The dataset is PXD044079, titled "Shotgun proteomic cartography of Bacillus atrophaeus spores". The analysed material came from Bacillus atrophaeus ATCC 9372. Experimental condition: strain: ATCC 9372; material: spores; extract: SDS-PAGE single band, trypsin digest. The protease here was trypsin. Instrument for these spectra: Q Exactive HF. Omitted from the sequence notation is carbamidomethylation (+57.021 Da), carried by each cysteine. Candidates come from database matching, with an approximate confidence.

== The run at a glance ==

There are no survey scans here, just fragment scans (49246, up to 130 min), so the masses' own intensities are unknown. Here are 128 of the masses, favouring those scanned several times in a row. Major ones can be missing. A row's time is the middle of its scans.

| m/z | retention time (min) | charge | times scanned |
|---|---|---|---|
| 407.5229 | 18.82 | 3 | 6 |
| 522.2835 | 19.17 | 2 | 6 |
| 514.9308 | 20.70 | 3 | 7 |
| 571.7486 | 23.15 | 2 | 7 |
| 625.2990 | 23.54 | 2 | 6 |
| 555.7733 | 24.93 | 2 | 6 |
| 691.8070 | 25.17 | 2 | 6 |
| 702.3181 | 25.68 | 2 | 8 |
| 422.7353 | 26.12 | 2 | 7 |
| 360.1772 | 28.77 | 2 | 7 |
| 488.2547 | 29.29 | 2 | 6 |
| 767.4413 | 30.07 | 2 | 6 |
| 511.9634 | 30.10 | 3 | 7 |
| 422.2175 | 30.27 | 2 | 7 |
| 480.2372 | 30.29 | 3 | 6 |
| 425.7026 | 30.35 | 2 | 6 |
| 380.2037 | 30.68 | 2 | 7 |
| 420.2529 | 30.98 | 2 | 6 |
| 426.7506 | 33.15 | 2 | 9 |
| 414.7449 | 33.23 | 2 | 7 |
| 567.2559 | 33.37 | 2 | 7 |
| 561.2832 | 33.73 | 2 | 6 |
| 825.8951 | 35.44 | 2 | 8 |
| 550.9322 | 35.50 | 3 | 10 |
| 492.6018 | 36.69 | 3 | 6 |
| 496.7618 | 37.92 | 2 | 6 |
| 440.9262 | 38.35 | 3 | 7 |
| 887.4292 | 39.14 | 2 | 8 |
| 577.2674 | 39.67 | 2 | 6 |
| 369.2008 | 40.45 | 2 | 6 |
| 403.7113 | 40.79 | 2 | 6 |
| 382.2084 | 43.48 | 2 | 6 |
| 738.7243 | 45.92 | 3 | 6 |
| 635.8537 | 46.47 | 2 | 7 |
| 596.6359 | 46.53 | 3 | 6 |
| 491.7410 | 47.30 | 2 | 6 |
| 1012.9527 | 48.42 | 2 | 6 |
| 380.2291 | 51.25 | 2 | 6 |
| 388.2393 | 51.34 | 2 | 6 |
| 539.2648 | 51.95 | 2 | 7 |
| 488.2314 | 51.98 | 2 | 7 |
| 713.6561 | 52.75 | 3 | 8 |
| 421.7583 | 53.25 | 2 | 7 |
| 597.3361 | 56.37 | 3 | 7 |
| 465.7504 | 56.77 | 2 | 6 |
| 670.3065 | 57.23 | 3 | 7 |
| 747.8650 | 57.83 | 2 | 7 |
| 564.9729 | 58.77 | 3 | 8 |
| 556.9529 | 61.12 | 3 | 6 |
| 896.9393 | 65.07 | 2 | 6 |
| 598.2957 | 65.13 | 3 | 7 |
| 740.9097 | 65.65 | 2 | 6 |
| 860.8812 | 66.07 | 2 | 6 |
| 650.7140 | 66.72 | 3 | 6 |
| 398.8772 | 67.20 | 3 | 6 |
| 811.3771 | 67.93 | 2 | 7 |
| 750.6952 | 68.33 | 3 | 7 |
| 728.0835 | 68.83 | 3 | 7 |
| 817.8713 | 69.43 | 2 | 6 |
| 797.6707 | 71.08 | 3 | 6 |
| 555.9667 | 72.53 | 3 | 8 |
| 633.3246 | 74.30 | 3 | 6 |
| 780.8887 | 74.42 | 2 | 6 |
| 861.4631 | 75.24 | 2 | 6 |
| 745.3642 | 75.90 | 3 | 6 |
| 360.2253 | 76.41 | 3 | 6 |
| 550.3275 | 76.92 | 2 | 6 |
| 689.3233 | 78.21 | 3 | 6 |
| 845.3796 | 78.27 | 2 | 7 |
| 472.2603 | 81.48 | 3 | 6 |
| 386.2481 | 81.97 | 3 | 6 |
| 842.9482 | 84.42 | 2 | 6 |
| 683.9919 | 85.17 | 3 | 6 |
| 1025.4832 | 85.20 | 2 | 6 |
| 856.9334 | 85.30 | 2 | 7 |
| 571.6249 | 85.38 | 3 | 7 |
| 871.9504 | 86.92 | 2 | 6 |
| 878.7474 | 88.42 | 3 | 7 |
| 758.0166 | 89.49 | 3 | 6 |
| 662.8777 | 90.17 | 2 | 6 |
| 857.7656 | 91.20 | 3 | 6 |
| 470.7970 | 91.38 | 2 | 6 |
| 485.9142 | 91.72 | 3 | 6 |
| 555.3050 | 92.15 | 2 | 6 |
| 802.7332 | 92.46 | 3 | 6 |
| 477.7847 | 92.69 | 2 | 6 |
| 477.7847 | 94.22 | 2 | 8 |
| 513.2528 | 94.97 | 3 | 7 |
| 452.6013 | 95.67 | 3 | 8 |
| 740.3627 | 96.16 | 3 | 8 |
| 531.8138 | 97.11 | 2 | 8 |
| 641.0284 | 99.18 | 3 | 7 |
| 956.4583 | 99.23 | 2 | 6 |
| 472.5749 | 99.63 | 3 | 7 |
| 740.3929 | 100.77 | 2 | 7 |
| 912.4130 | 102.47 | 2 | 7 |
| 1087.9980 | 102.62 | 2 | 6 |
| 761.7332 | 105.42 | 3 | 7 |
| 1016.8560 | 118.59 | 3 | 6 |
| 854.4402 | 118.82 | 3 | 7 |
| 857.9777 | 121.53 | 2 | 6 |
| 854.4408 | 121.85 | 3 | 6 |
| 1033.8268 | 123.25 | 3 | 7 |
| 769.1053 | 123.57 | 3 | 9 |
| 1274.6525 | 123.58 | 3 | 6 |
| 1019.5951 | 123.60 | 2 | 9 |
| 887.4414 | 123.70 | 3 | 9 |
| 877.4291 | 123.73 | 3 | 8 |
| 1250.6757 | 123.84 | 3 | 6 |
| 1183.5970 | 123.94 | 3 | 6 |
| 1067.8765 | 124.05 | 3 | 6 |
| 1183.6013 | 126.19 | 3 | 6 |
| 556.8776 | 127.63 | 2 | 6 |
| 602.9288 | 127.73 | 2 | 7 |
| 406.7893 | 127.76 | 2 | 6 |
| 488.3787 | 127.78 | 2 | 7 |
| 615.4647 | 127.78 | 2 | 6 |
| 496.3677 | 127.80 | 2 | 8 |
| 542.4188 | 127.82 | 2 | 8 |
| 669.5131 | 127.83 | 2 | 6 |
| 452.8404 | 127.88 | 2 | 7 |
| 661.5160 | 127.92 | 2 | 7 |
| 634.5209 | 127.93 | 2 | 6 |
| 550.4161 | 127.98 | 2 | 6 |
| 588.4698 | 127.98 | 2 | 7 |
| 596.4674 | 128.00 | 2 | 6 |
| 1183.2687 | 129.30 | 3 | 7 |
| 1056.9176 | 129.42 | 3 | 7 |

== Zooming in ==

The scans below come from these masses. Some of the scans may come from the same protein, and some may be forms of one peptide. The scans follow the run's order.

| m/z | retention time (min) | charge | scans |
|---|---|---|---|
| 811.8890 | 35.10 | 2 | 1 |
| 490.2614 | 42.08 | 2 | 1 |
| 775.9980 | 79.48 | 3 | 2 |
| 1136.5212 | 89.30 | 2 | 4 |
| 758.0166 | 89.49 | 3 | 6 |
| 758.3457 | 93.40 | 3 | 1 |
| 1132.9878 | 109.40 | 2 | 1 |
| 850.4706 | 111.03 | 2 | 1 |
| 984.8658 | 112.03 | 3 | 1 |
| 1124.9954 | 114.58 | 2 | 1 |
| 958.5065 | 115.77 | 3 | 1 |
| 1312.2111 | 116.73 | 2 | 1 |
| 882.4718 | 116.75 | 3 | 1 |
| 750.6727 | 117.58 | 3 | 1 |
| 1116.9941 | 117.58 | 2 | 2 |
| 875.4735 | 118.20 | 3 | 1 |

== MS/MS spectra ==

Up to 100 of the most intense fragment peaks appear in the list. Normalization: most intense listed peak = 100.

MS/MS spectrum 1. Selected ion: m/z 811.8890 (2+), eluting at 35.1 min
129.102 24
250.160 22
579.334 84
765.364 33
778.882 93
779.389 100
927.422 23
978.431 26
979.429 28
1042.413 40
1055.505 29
Peaks accounted for:
579.334 → y5
778.882 → p-CH4SO^2+
779.389 → p-CH4SO^2+ M+1
927.422 → b7
978.431 → b8-CH4SO
979.429 → b8-CH4SO M+1
1042.413 → b8
1055.505 → y9
Peptide call: M(ox)RVYEMTDHPVAR picked at isotope +2
Match confidence: unlikely
Other contenders: none
Protein: Manganese (Mn) catalase (BATR1942_04810, A0ABM5LVJ7), if the peptide is right

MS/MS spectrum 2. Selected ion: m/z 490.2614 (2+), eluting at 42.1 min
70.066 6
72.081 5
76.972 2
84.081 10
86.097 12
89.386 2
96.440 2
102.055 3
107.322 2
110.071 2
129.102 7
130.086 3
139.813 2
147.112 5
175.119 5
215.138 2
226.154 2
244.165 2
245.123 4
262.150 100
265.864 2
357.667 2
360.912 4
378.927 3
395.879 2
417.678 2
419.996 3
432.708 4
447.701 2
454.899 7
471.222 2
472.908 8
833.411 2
Peaks accounted for: none
Peptide call: unassigned

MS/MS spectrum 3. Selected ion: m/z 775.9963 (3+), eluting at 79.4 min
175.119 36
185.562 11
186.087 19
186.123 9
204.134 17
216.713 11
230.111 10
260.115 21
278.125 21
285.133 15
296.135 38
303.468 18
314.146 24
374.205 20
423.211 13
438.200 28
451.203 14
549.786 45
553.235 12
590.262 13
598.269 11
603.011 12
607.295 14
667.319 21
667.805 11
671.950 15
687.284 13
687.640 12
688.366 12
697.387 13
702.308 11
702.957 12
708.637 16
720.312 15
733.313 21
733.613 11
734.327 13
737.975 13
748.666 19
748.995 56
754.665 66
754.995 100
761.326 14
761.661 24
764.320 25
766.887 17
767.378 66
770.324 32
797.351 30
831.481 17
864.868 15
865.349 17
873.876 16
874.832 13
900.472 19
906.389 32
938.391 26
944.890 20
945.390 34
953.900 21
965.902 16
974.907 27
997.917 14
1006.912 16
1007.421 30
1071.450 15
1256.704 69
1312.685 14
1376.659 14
Peaks accounted for:
186.087 → b2
186.123 → y2-H2O
204.134 → y2
296.135 → b3-H2O
314.146 → b3
374.205 → y4-CH4SO
423.211 → a4
438.200 → y4
451.203 → b4
553.235 → y5
598.269 → b5
737.975 → y19^3+
754.665 → p-CH4SO^3+
754.995 → p-CH4SO^3+ M+1
770.324 → p-NH3^3+
797.351 → y7
864.868 → y15^2+
906.389 → y16-CH4SO^2+
938.391 → y16^2+
944.890 → b16^2+
945.390 → b16^2+ M+1
997.917 → y17-H2O^2+
1006.912 → y17^2+
1007.421 → y17^2+ M+1
Peptide call: NAQHFIETAQTSYPFDSM(ox)GK and a calcium ion in place of two protons (+37.947 Da), position not fixed by the fragments
Match confidence: possible
Other contenders: none
Protein: Manganese (Mn) catalase (BATR1942_04810, A0ABM5LVJ7), if the peptide is right

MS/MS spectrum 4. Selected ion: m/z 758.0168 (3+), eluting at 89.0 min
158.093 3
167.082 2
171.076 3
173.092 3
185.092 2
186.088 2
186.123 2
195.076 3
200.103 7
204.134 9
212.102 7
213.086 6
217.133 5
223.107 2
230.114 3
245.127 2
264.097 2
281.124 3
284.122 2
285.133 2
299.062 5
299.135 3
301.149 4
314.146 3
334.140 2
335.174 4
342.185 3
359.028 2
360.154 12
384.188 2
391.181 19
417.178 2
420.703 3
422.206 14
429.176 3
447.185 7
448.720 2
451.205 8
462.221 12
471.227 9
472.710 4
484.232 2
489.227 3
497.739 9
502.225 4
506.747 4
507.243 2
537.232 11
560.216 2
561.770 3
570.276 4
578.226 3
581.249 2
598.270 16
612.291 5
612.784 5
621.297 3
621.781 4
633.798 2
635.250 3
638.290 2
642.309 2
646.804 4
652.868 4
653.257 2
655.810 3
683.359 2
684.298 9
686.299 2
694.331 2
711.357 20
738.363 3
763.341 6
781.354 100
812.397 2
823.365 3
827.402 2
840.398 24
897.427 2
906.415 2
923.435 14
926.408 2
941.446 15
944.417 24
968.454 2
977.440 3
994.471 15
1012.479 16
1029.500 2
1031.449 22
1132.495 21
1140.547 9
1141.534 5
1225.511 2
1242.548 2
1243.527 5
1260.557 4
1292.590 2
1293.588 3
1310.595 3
Peaks accounted for:
158.093 → a2
173.092 → internal TA
186.088 → b2
186.123 → y2-H2O
200.103 → internal AQ
204.134 → y2
212.102 → internal QT-H2O
217.133 → internal PF-CO
230.114 → internal QT
245.127 → internal PF
285.133 → internal HF
301.149 → internal TAQ
314.146 → b3
334.140 → y6-NH3^2+
335.174 → y3
360.154 → internal PFD
391.181 → y7^2+
420.703 → b7^2+
422.206 → y4
447.185 → internal PFDS
451.205 → b4
462.221 → b8-H2O^2+
471.227 → b8^2+
472.710 → y8^2+
484.232 → internal AQHF
497.739 → b9-H2O^2+
506.747 → b9^2+
537.232 → y5
561.770 → b10-H2O^2+
570.276 → a5
578.226 → internal PFDSM
581.249 → b5-NH3
598.270 → b5
612.291 → b11-H2O^2+
612.784 → b11-NH3^2+
621.297 → b11^2+
621.781 → y11-H2O^2+
635.250 → internal PFDSMG
655.810 → b12-H2O^2+
683.359 → a6
684.298 → y6
694.331 → b6-NH3
711.357 → b6
763.341 → y7-H2O
781.354 → y7
823.365 → b7-NH3
840.398 → b7
923.435 → b8-H2O
926.408 → y8-H2O
941.446 → b8
944.417 → y8
994.471 → b9-H2O
1012.479 → b9
1031.449 → y9
1132.495 → y10
1140.547 → b10
1242.548 → y11-H2O
1243.527 → y11-NH3
1260.557 → y11
Peptide call: NAQHFIETAQTSYPFDSMGK
Match confidence: confident
Other contenders: none
Protein: Manganese (Mn) catalase (BATR1942_04810, A0ABM5LVJ7)

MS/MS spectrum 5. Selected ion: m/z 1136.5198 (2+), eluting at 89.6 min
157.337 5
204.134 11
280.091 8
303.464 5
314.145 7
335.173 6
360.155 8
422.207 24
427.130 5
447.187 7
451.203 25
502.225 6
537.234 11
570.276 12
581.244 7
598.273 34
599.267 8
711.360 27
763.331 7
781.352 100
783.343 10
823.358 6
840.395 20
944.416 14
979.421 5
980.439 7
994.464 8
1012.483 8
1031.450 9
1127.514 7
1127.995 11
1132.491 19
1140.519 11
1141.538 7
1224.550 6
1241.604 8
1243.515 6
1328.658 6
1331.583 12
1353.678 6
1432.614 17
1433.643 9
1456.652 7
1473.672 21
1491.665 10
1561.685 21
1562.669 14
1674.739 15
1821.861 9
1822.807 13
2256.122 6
The same neutral mass as scan 4, in a different charge state. The peaks in common include scan 4's y2, y3, y4, y5, y7, y8, y9 and y10.
Peaks accounted for:
204.134 → y2
314.145 → b3
335.173 → y3
360.155 → internal PFD
422.207 → y4
447.187 → internal PFDS
451.203 → b4
537.234 → y5
570.276 → a5
581.244 → b5-NH3
598.273 → b5
711.360 → b6
763.331 → y7-H2O
781.352 → y7
823.358 → b7-NH3
840.395 → b7
944.416 → y8
994.464 → b9-H2O
1012.483 → b9
1031.450 → y9
1127.514 → p-H2O^2+
1127.995 → p-NH3^2+
1132.491 → y10
1224.550 → b11-NH3
1241.604 → b11
1243.515 → y11-NH3
1331.583 → y12
1432.614 → y13
1473.672 → b13-H2O
1491.665 → b13
1561.685 → y14
1674.739 → y15
1821.861 → y16
Peptide call: NAQHFIETAQTSYPFDSMGK
Match confidence: confident
Other contenders: none
Protein: Manganese (Mn) catalase (BATR1942_04810, A0ABM5LVJ7)

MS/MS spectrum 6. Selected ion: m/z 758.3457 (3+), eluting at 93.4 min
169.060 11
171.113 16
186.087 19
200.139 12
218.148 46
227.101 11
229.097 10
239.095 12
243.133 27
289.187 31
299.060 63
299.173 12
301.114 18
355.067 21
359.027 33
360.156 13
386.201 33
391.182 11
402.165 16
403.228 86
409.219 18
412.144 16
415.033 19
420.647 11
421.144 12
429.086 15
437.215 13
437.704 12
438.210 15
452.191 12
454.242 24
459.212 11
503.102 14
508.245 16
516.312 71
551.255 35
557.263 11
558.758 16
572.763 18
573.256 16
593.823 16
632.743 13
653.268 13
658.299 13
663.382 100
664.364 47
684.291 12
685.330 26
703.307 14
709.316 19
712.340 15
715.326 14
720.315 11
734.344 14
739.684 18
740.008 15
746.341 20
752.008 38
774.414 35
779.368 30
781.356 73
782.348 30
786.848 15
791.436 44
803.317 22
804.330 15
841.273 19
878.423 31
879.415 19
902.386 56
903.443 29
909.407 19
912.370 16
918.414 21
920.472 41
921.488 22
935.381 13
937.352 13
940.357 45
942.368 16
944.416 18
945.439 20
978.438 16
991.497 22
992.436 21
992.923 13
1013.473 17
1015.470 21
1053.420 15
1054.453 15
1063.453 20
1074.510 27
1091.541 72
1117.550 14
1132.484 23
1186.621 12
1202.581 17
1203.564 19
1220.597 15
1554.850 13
Against scan 4, the neutral mass is about 0.99 Da heavier. The peaks in common include scan 4's b2, y6, y7, y7^2+, y8 and y10. Moved by the same mass: that scan's b4 to 452.191, b6 to 712.340, b9 to 1013.473.
Peaks accounted for:
169.060 → b2-NH3
186.087 → b2
391.182 → y7^2+
452.191 → b4
684.291 → y6
712.340 → b6
781.356 → y7
786.848 → b14-NH3^2+
944.416 → y8
1013.473 → b9
1132.484 → y10
Peptide call: NAQ(deam)HFIETAQTSYPFDSMGK
Match confidence: possible
Other contenders: N(deam)AQHFIETAQTSYPFDSMGK [unlikely]
Protein: Manganese (Mn) catalase (BATR1942_04810, A0ABM5LVJ7), if the peptide is right

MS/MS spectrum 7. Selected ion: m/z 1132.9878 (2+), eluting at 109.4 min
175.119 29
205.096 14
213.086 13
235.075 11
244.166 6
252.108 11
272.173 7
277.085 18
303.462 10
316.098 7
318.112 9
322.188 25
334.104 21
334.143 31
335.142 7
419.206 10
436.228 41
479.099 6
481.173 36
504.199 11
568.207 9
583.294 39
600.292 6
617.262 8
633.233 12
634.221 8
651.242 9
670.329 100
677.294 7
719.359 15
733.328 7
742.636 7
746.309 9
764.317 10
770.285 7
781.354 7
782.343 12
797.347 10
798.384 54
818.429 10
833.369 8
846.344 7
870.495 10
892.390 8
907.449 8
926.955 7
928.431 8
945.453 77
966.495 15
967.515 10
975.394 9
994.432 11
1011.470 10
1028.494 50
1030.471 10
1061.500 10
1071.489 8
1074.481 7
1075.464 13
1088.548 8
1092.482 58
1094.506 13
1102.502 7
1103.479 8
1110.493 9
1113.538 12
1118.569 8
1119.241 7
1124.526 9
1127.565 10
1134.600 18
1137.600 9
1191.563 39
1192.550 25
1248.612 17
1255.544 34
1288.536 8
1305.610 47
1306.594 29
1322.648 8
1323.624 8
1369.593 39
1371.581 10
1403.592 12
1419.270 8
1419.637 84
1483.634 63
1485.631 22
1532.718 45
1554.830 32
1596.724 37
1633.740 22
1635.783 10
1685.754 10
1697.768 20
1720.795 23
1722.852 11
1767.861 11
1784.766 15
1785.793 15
Peaks accounted for:
175.119 → y1
205.096 → b2
235.075 → internal M(ox)S
277.085 → internal EM(ox)
322.188 → y2
334.104 → internal GEM(ox)
334.143 → b3
419.206 → y3-NH3
436.228 → y3
481.173 → b4
568.207 → b5
583.294 → y4
651.242 → b6-H2O
670.329 → y5
733.328 → y11-H2O^2+
764.317 → b7-H2O
781.354 → y6-NH3
782.343 → b7
798.384 → y6
928.431 → y7-NH3
945.453 → y7
1028.494 → y8-CH4SO
1074.481 → y8-H2O
1075.464 → y8-NH3
1092.482 → y8
1255.544 → y9
1369.593 → y10
1403.592 → b12-CH4SO
1419.637 → y11-CH4SO
1483.634 → y11
1532.718 → y12-CH4SO
1596.724 → y12
1697.768 → y13
1720.795 → y14-CH4SO
Peptide call: FGEM(ox)STLNNYM(ox)FQSFNFR
Match confidence: confident
Other contenders: none
Protein: Manganese (Mn) catalase (BATR1942_04810, A0ABM5LVJ7)

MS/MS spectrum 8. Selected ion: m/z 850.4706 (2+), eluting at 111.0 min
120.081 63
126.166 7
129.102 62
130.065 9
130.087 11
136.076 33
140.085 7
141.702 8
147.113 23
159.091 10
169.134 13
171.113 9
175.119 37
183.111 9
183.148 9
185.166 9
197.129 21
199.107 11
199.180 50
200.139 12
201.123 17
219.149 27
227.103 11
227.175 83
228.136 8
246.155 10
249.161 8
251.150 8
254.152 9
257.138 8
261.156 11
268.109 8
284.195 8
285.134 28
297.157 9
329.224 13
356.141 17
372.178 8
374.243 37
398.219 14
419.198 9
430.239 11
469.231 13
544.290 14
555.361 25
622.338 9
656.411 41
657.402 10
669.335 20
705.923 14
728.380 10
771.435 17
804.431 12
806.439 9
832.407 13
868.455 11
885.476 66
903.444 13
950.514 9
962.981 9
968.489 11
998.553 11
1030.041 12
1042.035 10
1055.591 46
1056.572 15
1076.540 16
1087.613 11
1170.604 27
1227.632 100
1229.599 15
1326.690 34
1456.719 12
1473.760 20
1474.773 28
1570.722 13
Peaks accounted for:
120.081 → imm(F)
169.134 → internal PV-CO
171.113 → internal GI
175.119 → y1
197.129 → internal PV
199.107 → internal TP
199.180 → a2
200.139 → internal IN-CO
227.175 → b2
228.136 → internal IN
246.155 → y2
284.195 → internal VLA
374.243 → b3
555.361 → y5
656.411 → y6
728.380 → y14-H2O^2+
771.435 → y7
868.455 → y8-NH3
885.476 → y8
998.553 → y9
1055.591 → y10
1170.604 → y11
1227.632 → y12
1326.690 → y13
1473.760 → y14
1474.773 → y14 M+1
Peptide call: LIFVGDGINDTPVLAR
Match confidence: confident
Other contenders: none
Protein: Cd(2+)-exporting ATPase (BATR1942_14705, A0ABM5M105)

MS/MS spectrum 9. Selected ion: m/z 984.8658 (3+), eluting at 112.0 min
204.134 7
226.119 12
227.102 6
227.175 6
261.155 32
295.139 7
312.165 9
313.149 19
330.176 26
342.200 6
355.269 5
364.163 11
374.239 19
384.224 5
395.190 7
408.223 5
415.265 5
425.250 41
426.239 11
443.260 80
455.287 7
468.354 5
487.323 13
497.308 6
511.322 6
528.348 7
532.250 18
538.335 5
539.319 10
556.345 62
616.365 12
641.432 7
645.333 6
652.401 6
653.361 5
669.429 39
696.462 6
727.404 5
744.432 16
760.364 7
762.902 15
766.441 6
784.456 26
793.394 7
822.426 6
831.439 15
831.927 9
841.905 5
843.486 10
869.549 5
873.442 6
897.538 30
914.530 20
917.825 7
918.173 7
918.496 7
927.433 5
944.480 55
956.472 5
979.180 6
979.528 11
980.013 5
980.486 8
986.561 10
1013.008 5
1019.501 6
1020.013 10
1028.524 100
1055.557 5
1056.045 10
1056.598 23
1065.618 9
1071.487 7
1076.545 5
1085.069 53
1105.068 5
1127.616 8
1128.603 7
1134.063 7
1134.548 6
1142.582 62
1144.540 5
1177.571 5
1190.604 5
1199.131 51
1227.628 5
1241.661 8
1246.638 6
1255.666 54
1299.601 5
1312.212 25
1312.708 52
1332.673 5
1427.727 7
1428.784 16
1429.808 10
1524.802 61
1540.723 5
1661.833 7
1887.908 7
Peaks accounted for:
204.134 → y2
227.102 → internal PE
227.175 → internal LL
261.155 → y3
312.165 → b3-H2O
313.149 → b3-NH3
330.176 → b3
342.200 → internal LID
355.269 → internal KLL
364.163 → internal PEH
374.239 → y4
395.190 → internal PAPE
415.265 → a4
425.250 → b4-H2O
426.239 → b4-NH3
443.260 → b4
455.287 → internal LLID
468.354 → internal KLLI
487.323 → y5
528.348 → a5
532.250 → internal PAPEH
538.335 → b5-H2O
539.319 → b5-NH3
556.345 → b5
616.365 → y6
641.432 → a6
652.401 → b6-NH3
669.429 → b6
727.404 → y7-NH3
744.432 → y7
762.902 → y16^2+
766.441 → b7-H2O
784.456 → b7
822.426 → y17-H2O^2+
831.439 → y17^2+
843.486 → y8
869.549 → a8
897.538 → b8
914.530 → y9
944.480 → y19^2+
979.180 → p-NH3^3+
1028.524 → y21^2+
1055.557 → b21^2+
1056.598 → y11
1065.618 → b10
1076.545 → y22-NH3^2+
1085.069 → y22^2+
1105.068 → b22^2+
1134.063 → y23-NH3^2+
1142.582 → y23^2+
1190.604 → y24-NH3^2+
1199.131 → y24^2+
1255.666 → y25^2+
1312.212 → y26^2+
1312.708 → y14
1428.784 → b13
1524.802 → y16
Peptide call: SNKLLIDLPAPEHPDANAAAAVQELLGGK
Match confidence: confident
Other contenders: none
Protein: Manganese (Mn) catalase (BATR1942_04810, A0ABM5LVJ7)

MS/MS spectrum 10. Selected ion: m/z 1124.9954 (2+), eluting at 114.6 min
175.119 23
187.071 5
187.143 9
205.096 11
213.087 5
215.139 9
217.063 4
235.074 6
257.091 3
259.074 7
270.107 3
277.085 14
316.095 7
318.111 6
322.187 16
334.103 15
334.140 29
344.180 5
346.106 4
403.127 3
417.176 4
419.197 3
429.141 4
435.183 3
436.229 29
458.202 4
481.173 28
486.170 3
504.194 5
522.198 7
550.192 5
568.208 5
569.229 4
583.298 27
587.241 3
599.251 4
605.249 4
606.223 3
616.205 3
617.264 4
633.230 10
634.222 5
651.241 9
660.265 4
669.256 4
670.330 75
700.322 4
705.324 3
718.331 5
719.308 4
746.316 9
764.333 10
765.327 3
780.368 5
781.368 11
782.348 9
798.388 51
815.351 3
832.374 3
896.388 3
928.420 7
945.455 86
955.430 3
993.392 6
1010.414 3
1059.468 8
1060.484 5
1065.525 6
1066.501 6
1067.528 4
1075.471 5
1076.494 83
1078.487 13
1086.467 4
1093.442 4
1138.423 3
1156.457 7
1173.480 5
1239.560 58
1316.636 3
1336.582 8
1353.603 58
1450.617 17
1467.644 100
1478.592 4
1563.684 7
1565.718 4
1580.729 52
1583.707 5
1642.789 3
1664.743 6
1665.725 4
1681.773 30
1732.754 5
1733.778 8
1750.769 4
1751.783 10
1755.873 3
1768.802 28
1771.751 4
Against scan 7, this peptide measures about 15.98 Da lighter. Shared peaks include that scan's b5, y1, y2, y3, y4, y5, y6 and y7. Shifted by that mass: that scan's y8 to 1076.494, y9 to 1239.560, y10 to 1353.603, y11 to 1467.644, y12 to 1580.729.
Peaks accounted for:
175.119 → y1
187.071 → internal GE
187.143 → internal TL-CO
205.096 → b2
215.139 → internal TL
217.063 → internal M(ox)S-H2O
235.074 → internal M(ox)S
259.074 → internal EM(ox)-H2O
277.085 → internal EM(ox)
316.095 → internal GEM(ox)-H2O
322.187 → y2
334.103 → internal GEM(ox)
334.140 → b3
417.176 → b4-CH4SO
436.229 → y3
481.173 → b4
550.192 → b5-H2O
568.208 → b5
583.298 → y4
651.241 → b6-H2O
669.256 → b6
670.330 → y5
764.333 → b7-H2O
781.368 → y6-NH3
798.388 → y6
896.388 → b8
928.420 → y7-NH3
945.455 → y7
993.392 → b9-NH3
1010.414 → b9
1059.468 → y8-NH3
1076.494 → y8
1156.457 → b10-NH3
1173.480 → b10
1239.560 → y9
1336.582 → y10-NH3
1353.603 → y10
1450.617 → y11-NH3
1467.644 → y11
1580.729 → y12
1664.743 → y13-NH3
1681.773 → y13
1751.783 → y14-NH3
1768.802 → y14
Peptide call: FGEM(ox)STLNNYMFQSFNFR
Match confidence: confident
Other contenders: none
Protein: Manganese (Mn) catalase (BATR1942_04810, A0ABM5LVJ7)

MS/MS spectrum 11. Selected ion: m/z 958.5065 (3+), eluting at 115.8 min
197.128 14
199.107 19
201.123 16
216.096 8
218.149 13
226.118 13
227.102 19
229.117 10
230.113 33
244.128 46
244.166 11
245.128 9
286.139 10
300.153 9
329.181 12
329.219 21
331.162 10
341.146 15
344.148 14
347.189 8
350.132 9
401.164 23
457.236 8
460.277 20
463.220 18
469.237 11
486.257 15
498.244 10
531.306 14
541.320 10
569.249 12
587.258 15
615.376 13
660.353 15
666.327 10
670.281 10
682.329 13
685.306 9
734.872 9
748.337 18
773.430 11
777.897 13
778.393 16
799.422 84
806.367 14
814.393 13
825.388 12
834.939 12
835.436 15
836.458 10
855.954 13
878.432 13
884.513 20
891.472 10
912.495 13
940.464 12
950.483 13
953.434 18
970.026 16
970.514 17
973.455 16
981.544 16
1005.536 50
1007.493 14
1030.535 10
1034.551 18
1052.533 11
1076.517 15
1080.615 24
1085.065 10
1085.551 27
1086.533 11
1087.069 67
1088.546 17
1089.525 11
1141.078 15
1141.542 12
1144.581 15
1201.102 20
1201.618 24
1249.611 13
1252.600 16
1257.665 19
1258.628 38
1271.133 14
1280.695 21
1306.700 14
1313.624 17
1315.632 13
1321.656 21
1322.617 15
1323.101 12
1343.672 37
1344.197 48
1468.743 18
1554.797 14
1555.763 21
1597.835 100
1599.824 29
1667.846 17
Peaks accounted for:
201.123 → y2-NH3
218.149 → y2
226.118 → b3-H2O
244.128 → b3
286.139 → internal GID
300.153 → internal ADL
329.181 → y3-H2O
341.146 → internal PQD
347.189 → y3
350.132 → internal YAD
401.164 → internal GIDD
460.277 → y4
469.237 → internal PQDK
531.306 → y5
569.249 → b6-H2O
587.258 → b6
660.353 → y6
682.329 → b7-H2O
773.430 → y7
799.422 → y14^2+
855.954 → y15^2+
912.495 → y16^2+
970.026 → y17^2+
1005.536 → y18^2+
1030.535 → y9
1087.069 → y19^2+
1201.102 → y21^2+
1249.611 → y22-H2O^2+
1258.628 → y22^2+
1343.672 → y24^2+
1597.835 → y14
Peptide call: SVGIDDIYADLLPQDKVEQIEALEAK picked at isotope +1
Match confidence: probable
Other contenders: none
Protein: Cd(2+)-exporting ATPase (BATR1942_14705, A0ABM5M105)

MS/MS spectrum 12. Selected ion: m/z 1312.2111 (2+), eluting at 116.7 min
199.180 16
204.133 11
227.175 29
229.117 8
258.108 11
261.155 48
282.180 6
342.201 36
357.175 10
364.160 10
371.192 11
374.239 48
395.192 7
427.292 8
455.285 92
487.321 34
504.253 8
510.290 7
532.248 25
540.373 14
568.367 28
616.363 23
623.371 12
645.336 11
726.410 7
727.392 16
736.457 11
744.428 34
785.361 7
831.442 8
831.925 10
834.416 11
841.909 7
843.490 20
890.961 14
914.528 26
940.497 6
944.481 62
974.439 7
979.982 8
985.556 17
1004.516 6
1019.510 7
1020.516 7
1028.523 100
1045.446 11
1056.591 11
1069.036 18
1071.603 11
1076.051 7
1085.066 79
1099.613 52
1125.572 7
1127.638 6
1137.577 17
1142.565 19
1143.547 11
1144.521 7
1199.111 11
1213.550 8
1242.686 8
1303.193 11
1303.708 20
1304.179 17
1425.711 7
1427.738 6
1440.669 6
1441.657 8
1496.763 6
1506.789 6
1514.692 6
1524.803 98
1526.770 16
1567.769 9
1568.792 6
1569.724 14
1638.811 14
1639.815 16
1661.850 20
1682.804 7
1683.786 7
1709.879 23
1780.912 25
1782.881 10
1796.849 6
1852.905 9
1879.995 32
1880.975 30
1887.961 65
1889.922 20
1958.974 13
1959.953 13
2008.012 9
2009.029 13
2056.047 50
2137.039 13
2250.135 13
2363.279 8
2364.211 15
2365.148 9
Relative to scan 9, the neutral mass is about 329.17 Da lighter. The peaks in common include scan 9's y11, y16, y17^2+, y19^2+, y21^2+, y22^2+, y23^2+ and y24^2+. Moved by the same mass: that scan's b5 to 227.175 (b2 here), b7 to 455.285 (b4 here), b8 to 568.367 (b5 here), b10 to 736.457 (b7 here), b13 to 1099.613 (b10 here).
Peaks accounted for:
199.180 → a2
204.133 → y2
227.175 → b2
229.117 → internal ID
258.108 → internal QE
261.155 → y3
282.180 → internal LPA
342.201 → internal LID
357.175 → internal VQE
364.160 → internal PEH
371.192 → internal QEL
374.239 → y4
395.192 → internal PAPE
427.292 → a4
455.285 → b4
487.321 → y5
532.248 → internal PAPEH
540.373 → a5
568.367 → b5
616.363 → y6
726.410 → y7-H2O
727.392 → y7-NH3
736.457 → b7
744.428 → y7
831.442 → y17^2+
843.490 → y8
890.961 → b18^2+
914.528 → y9
940.497 → b19^2+
944.481 → y19^2+
979.982 → y20^2+
985.556 → y10
1004.516 → b20^2+
1019.510 → y21-H2O^2+
1028.523 → y21^2+
1056.591 → y11
1069.036 → b21^2+
1076.051 → y22-H2O^2+
1085.066 → y22^2+
1099.613 → b10
1125.572 → b22^2+
1127.638 → y12
1142.565 → y23^2+
1199.111 → y24^2+
1303.193 → p-H2O^2+
1303.708 → p-NH3^2+
1427.738 → y15
1496.763 → b14
1506.789 → y16-H2O
1524.803 → y16
1661.850 → y17
1709.879 → b17
1780.912 → b18
1879.995 → b19
1887.961 → y19
1958.974 → y20
2008.012 → b20
2009.029 → b20 M+1
2056.047 → y21
2250.135 → b22
2363.279 → b23
Peptide call: LLIDLPAPEHPDANAAAAVQELLGGK
Match confidence: confident
Other contenders: none
Protein: Manganese (Mn) catalase (BATR1942_04810, A0ABM5LVJ7)

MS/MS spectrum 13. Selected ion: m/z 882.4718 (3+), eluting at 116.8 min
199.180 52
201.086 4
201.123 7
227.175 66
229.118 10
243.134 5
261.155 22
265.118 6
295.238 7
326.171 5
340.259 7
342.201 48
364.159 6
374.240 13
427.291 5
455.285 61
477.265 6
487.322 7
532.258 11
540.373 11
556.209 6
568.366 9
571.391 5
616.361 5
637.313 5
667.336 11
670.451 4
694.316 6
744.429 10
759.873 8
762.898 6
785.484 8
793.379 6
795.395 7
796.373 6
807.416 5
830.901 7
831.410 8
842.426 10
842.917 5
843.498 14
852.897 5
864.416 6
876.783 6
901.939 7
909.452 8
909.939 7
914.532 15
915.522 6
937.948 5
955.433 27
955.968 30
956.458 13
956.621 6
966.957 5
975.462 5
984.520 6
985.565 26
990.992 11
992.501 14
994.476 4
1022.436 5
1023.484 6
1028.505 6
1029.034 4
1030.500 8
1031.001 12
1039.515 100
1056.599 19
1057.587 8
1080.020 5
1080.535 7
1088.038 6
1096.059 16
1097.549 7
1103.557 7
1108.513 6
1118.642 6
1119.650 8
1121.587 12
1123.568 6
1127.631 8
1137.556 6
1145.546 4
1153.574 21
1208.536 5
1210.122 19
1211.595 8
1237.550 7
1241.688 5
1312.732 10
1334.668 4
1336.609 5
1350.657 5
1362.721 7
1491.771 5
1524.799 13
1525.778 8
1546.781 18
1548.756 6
Peaks accounted for: none
Peptide call: no confident match

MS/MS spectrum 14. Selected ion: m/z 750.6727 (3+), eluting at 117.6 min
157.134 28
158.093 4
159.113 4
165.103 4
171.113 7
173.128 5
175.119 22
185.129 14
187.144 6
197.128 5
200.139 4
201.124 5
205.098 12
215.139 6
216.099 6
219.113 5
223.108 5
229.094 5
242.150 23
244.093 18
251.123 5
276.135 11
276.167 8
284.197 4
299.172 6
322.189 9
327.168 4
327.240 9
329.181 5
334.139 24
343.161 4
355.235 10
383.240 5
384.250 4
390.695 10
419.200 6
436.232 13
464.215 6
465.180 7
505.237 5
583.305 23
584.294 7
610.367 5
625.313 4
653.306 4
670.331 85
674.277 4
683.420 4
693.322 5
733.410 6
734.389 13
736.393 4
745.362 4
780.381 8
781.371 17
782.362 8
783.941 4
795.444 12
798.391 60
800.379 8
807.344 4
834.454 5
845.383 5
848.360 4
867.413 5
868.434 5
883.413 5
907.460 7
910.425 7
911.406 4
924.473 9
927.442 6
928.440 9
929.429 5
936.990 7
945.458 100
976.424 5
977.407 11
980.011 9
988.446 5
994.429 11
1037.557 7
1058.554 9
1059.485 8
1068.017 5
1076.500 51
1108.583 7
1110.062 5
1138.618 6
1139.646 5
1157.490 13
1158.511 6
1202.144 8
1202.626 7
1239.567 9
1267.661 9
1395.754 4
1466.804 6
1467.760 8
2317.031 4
Peaks accounted for:
158.093 → y1-NH3
175.119 → y1
187.144 → internal TL-CO
197.128 → internal TL-H2O
205.098 → b2
215.139 → internal TL
216.099 → internal QS
229.094 → internal NN
276.135 → internal FQ
322.189 → y2
329.181 → internal TLN
334.139 → b3
390.695 → y6-H2O^2+
419.200 → y3-NH3
436.232 → y3
465.180 → b4
505.237 → internal LNNY
583.305 → y4
653.306 → y5-NH3
670.331 → y5
780.381 → y6-H2O
781.371 → y6-NH3
798.391 → y6
927.442 → y7-H2O
928.440 → y7-NH3
945.458 → y7
976.424 → b9-H2O
977.407 → b9-NH3
994.429 → b9
1157.490 → b10
Peptide call: FGEMSTLNNYM(ox)FQSFNFR picked at isotope +1
Match confidence: likely
Other contenders: FGEM(ox)STLNNYMFQSFNFR picked at isotope +1 [unlikely]
Protein: Manganese (Mn) catalase (BATR1942_04810, A0ABM5LVJ7)

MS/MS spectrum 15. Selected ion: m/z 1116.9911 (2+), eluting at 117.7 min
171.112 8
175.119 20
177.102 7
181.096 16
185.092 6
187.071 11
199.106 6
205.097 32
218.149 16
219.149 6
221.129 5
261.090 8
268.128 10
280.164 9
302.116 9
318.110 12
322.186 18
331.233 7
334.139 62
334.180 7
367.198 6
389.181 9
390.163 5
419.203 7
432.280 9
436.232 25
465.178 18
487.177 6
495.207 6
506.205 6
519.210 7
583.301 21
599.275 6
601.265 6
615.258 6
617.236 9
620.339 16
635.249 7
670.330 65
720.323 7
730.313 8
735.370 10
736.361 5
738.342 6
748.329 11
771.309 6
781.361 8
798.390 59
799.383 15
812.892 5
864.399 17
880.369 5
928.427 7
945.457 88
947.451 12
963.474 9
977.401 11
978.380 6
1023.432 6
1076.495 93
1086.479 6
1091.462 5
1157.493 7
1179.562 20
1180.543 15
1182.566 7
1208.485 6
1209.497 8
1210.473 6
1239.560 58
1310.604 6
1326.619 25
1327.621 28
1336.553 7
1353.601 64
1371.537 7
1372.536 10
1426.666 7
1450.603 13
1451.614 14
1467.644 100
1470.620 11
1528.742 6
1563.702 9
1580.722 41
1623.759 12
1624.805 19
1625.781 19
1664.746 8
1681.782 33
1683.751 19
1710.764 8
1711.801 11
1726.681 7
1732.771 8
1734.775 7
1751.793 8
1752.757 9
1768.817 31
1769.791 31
Against scan 10, the neutral mass is about 16.01 Da lighter. Shared peaks include scan 10's y7, y8, y9, y10, y11, y12, y13 and y14. Moved by the same mass: scan 10's b10 to 1157.493.
Peaks accounted for:
175.119 → y1
177.102 → a2
187.071 → internal GE
205.097 → b2
261.090 → internal EM
318.110 → internal GEM
322.186 → y2
334.139 → b3
419.203 → y3-NH3
436.232 → y3
465.178 → b4
583.301 → y4
635.249 → b6-H2O
670.330 → y5
748.329 → b7-H2O
781.361 → y6-NH3
798.390 → y6
928.427 → y7-NH3
945.457 → y7
977.401 → b9-NH3
1076.495 → y8
1157.493 → b10
1239.560 → y9
1353.601 → y10
1467.644 → y11
1563.702 → y12-NH3
1580.722 → y12
1664.746 → y13-NH3
1681.782 → y13
1751.793 → y14-NH3
1768.817 → y14
Peptide call: FGEMSTLNNYMFQSFNFR
Match confidence: confident
Other contenders: none
Protein: Manganese (Mn) catalase (BATR1942_04810, A0ABM5LVJ7)

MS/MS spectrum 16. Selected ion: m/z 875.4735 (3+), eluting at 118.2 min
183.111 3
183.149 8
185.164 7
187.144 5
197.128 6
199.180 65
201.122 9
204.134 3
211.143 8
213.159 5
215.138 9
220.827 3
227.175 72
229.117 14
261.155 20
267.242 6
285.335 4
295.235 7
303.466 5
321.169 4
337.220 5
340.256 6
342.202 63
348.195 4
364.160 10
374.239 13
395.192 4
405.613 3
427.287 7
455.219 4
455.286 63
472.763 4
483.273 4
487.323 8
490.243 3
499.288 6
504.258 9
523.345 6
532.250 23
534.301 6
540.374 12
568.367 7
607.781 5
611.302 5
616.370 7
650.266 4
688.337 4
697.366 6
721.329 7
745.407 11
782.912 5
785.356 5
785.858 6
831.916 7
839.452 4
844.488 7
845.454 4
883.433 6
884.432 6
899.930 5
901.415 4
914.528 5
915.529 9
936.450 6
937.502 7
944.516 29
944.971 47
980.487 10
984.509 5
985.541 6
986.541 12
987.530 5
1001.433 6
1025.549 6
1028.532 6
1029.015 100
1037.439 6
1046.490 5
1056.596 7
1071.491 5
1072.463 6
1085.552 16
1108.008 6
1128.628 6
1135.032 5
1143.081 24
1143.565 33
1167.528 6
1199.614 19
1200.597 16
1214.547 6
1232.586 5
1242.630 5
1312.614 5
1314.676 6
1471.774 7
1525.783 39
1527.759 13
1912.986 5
Relative to scan 12, this peptide measures about 0.99 Da heavier. The peaks in common include scan 12's b2, b4, b5, y2, y3, y4, y5 and y6. Moved by the same mass: scan 12's y7 to 745.407, y8 to 844.488, y10 to 986.541, y12 to 1128.628, y16 to 1525.783.
Peaks accounted for:
183.149 → internal LP-CO
199.180 → a2
201.122 → internal ID-CO
204.134 → y2
211.143 → internal LP
227.175 → b2
229.117 → internal ID
261.155 → y3
340.256 → b3
342.202 → internal LID
364.160 → internal PEH
374.239 → y4
395.192 → internal PAPE
455.286 → b4
487.323 → y5
532.250 → internal PAPEH
540.374 → a5
568.367 → b5
616.370 → y6
745.407 → y7
831.916 → y17^2+
844.488 → y8
936.450 → y19-NH3^2+
944.971 → y19^2+
980.487 → y20^2+
986.541 → y10
1029.015 → y21^2+
1085.552 → y22^2+
1128.628 → y12
1143.081 → y23^2+
1199.614 → y24^2+
1525.783 → y16
Peptide call: LLIDLPAPEHPDANAAAAVQ(deam)ELLGGK
Match confidence: probable
Other contenders: none
Protein: Manganese (Mn) catalase (BATR1942_04810, A0ABM5LVJ7)

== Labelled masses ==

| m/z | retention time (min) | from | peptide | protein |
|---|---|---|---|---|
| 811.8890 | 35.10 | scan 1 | M(ox)RVYEMTDHPVAR picked at isotope +2 (only a guess) | Manganese (Mn) catalase (A0ABM5LVJ7), if the peptide is right |
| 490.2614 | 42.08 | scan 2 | not assigned | - |
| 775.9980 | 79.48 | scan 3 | NAQHFIETAQTSYPFDSM(ox)GK with a calcium ion in place of two protons (+37.947 Da); the site is not settled (only a guess) | Manganese (Mn) catalase (A0ABM5LVJ7), if the peptide is right |
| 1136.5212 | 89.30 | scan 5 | NAQHFIETAQTSYPFDSMGK | Manganese (Mn) catalase (A0ABM5LVJ7) |
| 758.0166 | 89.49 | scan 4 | NAQHFIETAQTSYPFDSMGK | Manganese (Mn) catalase (A0ABM5LVJ7) |
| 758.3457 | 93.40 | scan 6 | NAQ(deam)HFIETAQTSYPFDSMGK (uncertain) | Manganese (Mn) catalase (A0ABM5LVJ7), if the peptide is right |
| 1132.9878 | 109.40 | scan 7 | FGEM(ox)STLNNYM(ox)FQSFNFR | Manganese (Mn) catalase (A0ABM5LVJ7) |
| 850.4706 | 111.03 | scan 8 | LIFVGDGINDTPVLAR | Cd(2+)-exporting ATPase (A0ABM5M105) |
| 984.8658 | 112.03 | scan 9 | SNKLLIDLPAPEHPDANAAAAVQELLGGK | Manganese (Mn) catalase (A0ABM5LVJ7) |
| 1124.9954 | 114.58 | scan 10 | FGEM(ox)STLNNYMFQSFNFR | Manganese (Mn) catalase (A0ABM5LVJ7) |
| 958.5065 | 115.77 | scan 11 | SVGIDDIYADLLPQDKVEQIEALEAK picked at isotope +1 | Cd(2+)-exporting ATPase (A0ABM5M105) |
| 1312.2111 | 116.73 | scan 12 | LLIDLPAPEHPDANAAAAVQELLGGK | Manganese (Mn) catalase (A0ABM5LVJ7) |
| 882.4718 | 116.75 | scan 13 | not assigned | - |
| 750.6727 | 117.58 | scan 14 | FGEMSTLNNYM(ox)FQSFNFR picked at isotope +1 (site uncertain) | Manganese (Mn) catalase (A0ABM5LVJ7) |
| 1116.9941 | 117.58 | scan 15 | FGEMSTLNNYMFQSFNFR | Manganese (Mn) catalase (A0ABM5LVJ7) |
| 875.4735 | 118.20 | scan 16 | LLIDLPAPEHPDANAAAAVQ(deam)ELLGGK | Manganese (Mn) catalase (A0ABM5LVJ7) |

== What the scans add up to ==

- Scans 4, 5, 7, 9, 10, 12, 14, 15 and 16: 4 peptides of Manganese (Mn) catalase (BATR1942_04810, A0ABM5LVJ7). These scans cover residues 5-51 and 107-126 of its 302 residues. Scans 1, 3 and 6 may belong here too.
- Scans 8 and 11: 2 peptides of Cd(2+)-exporting ATPase (BATR1942_14705, A0ABM5M105). These scans cover residues 559-584 and 591-606 of its 703 residues.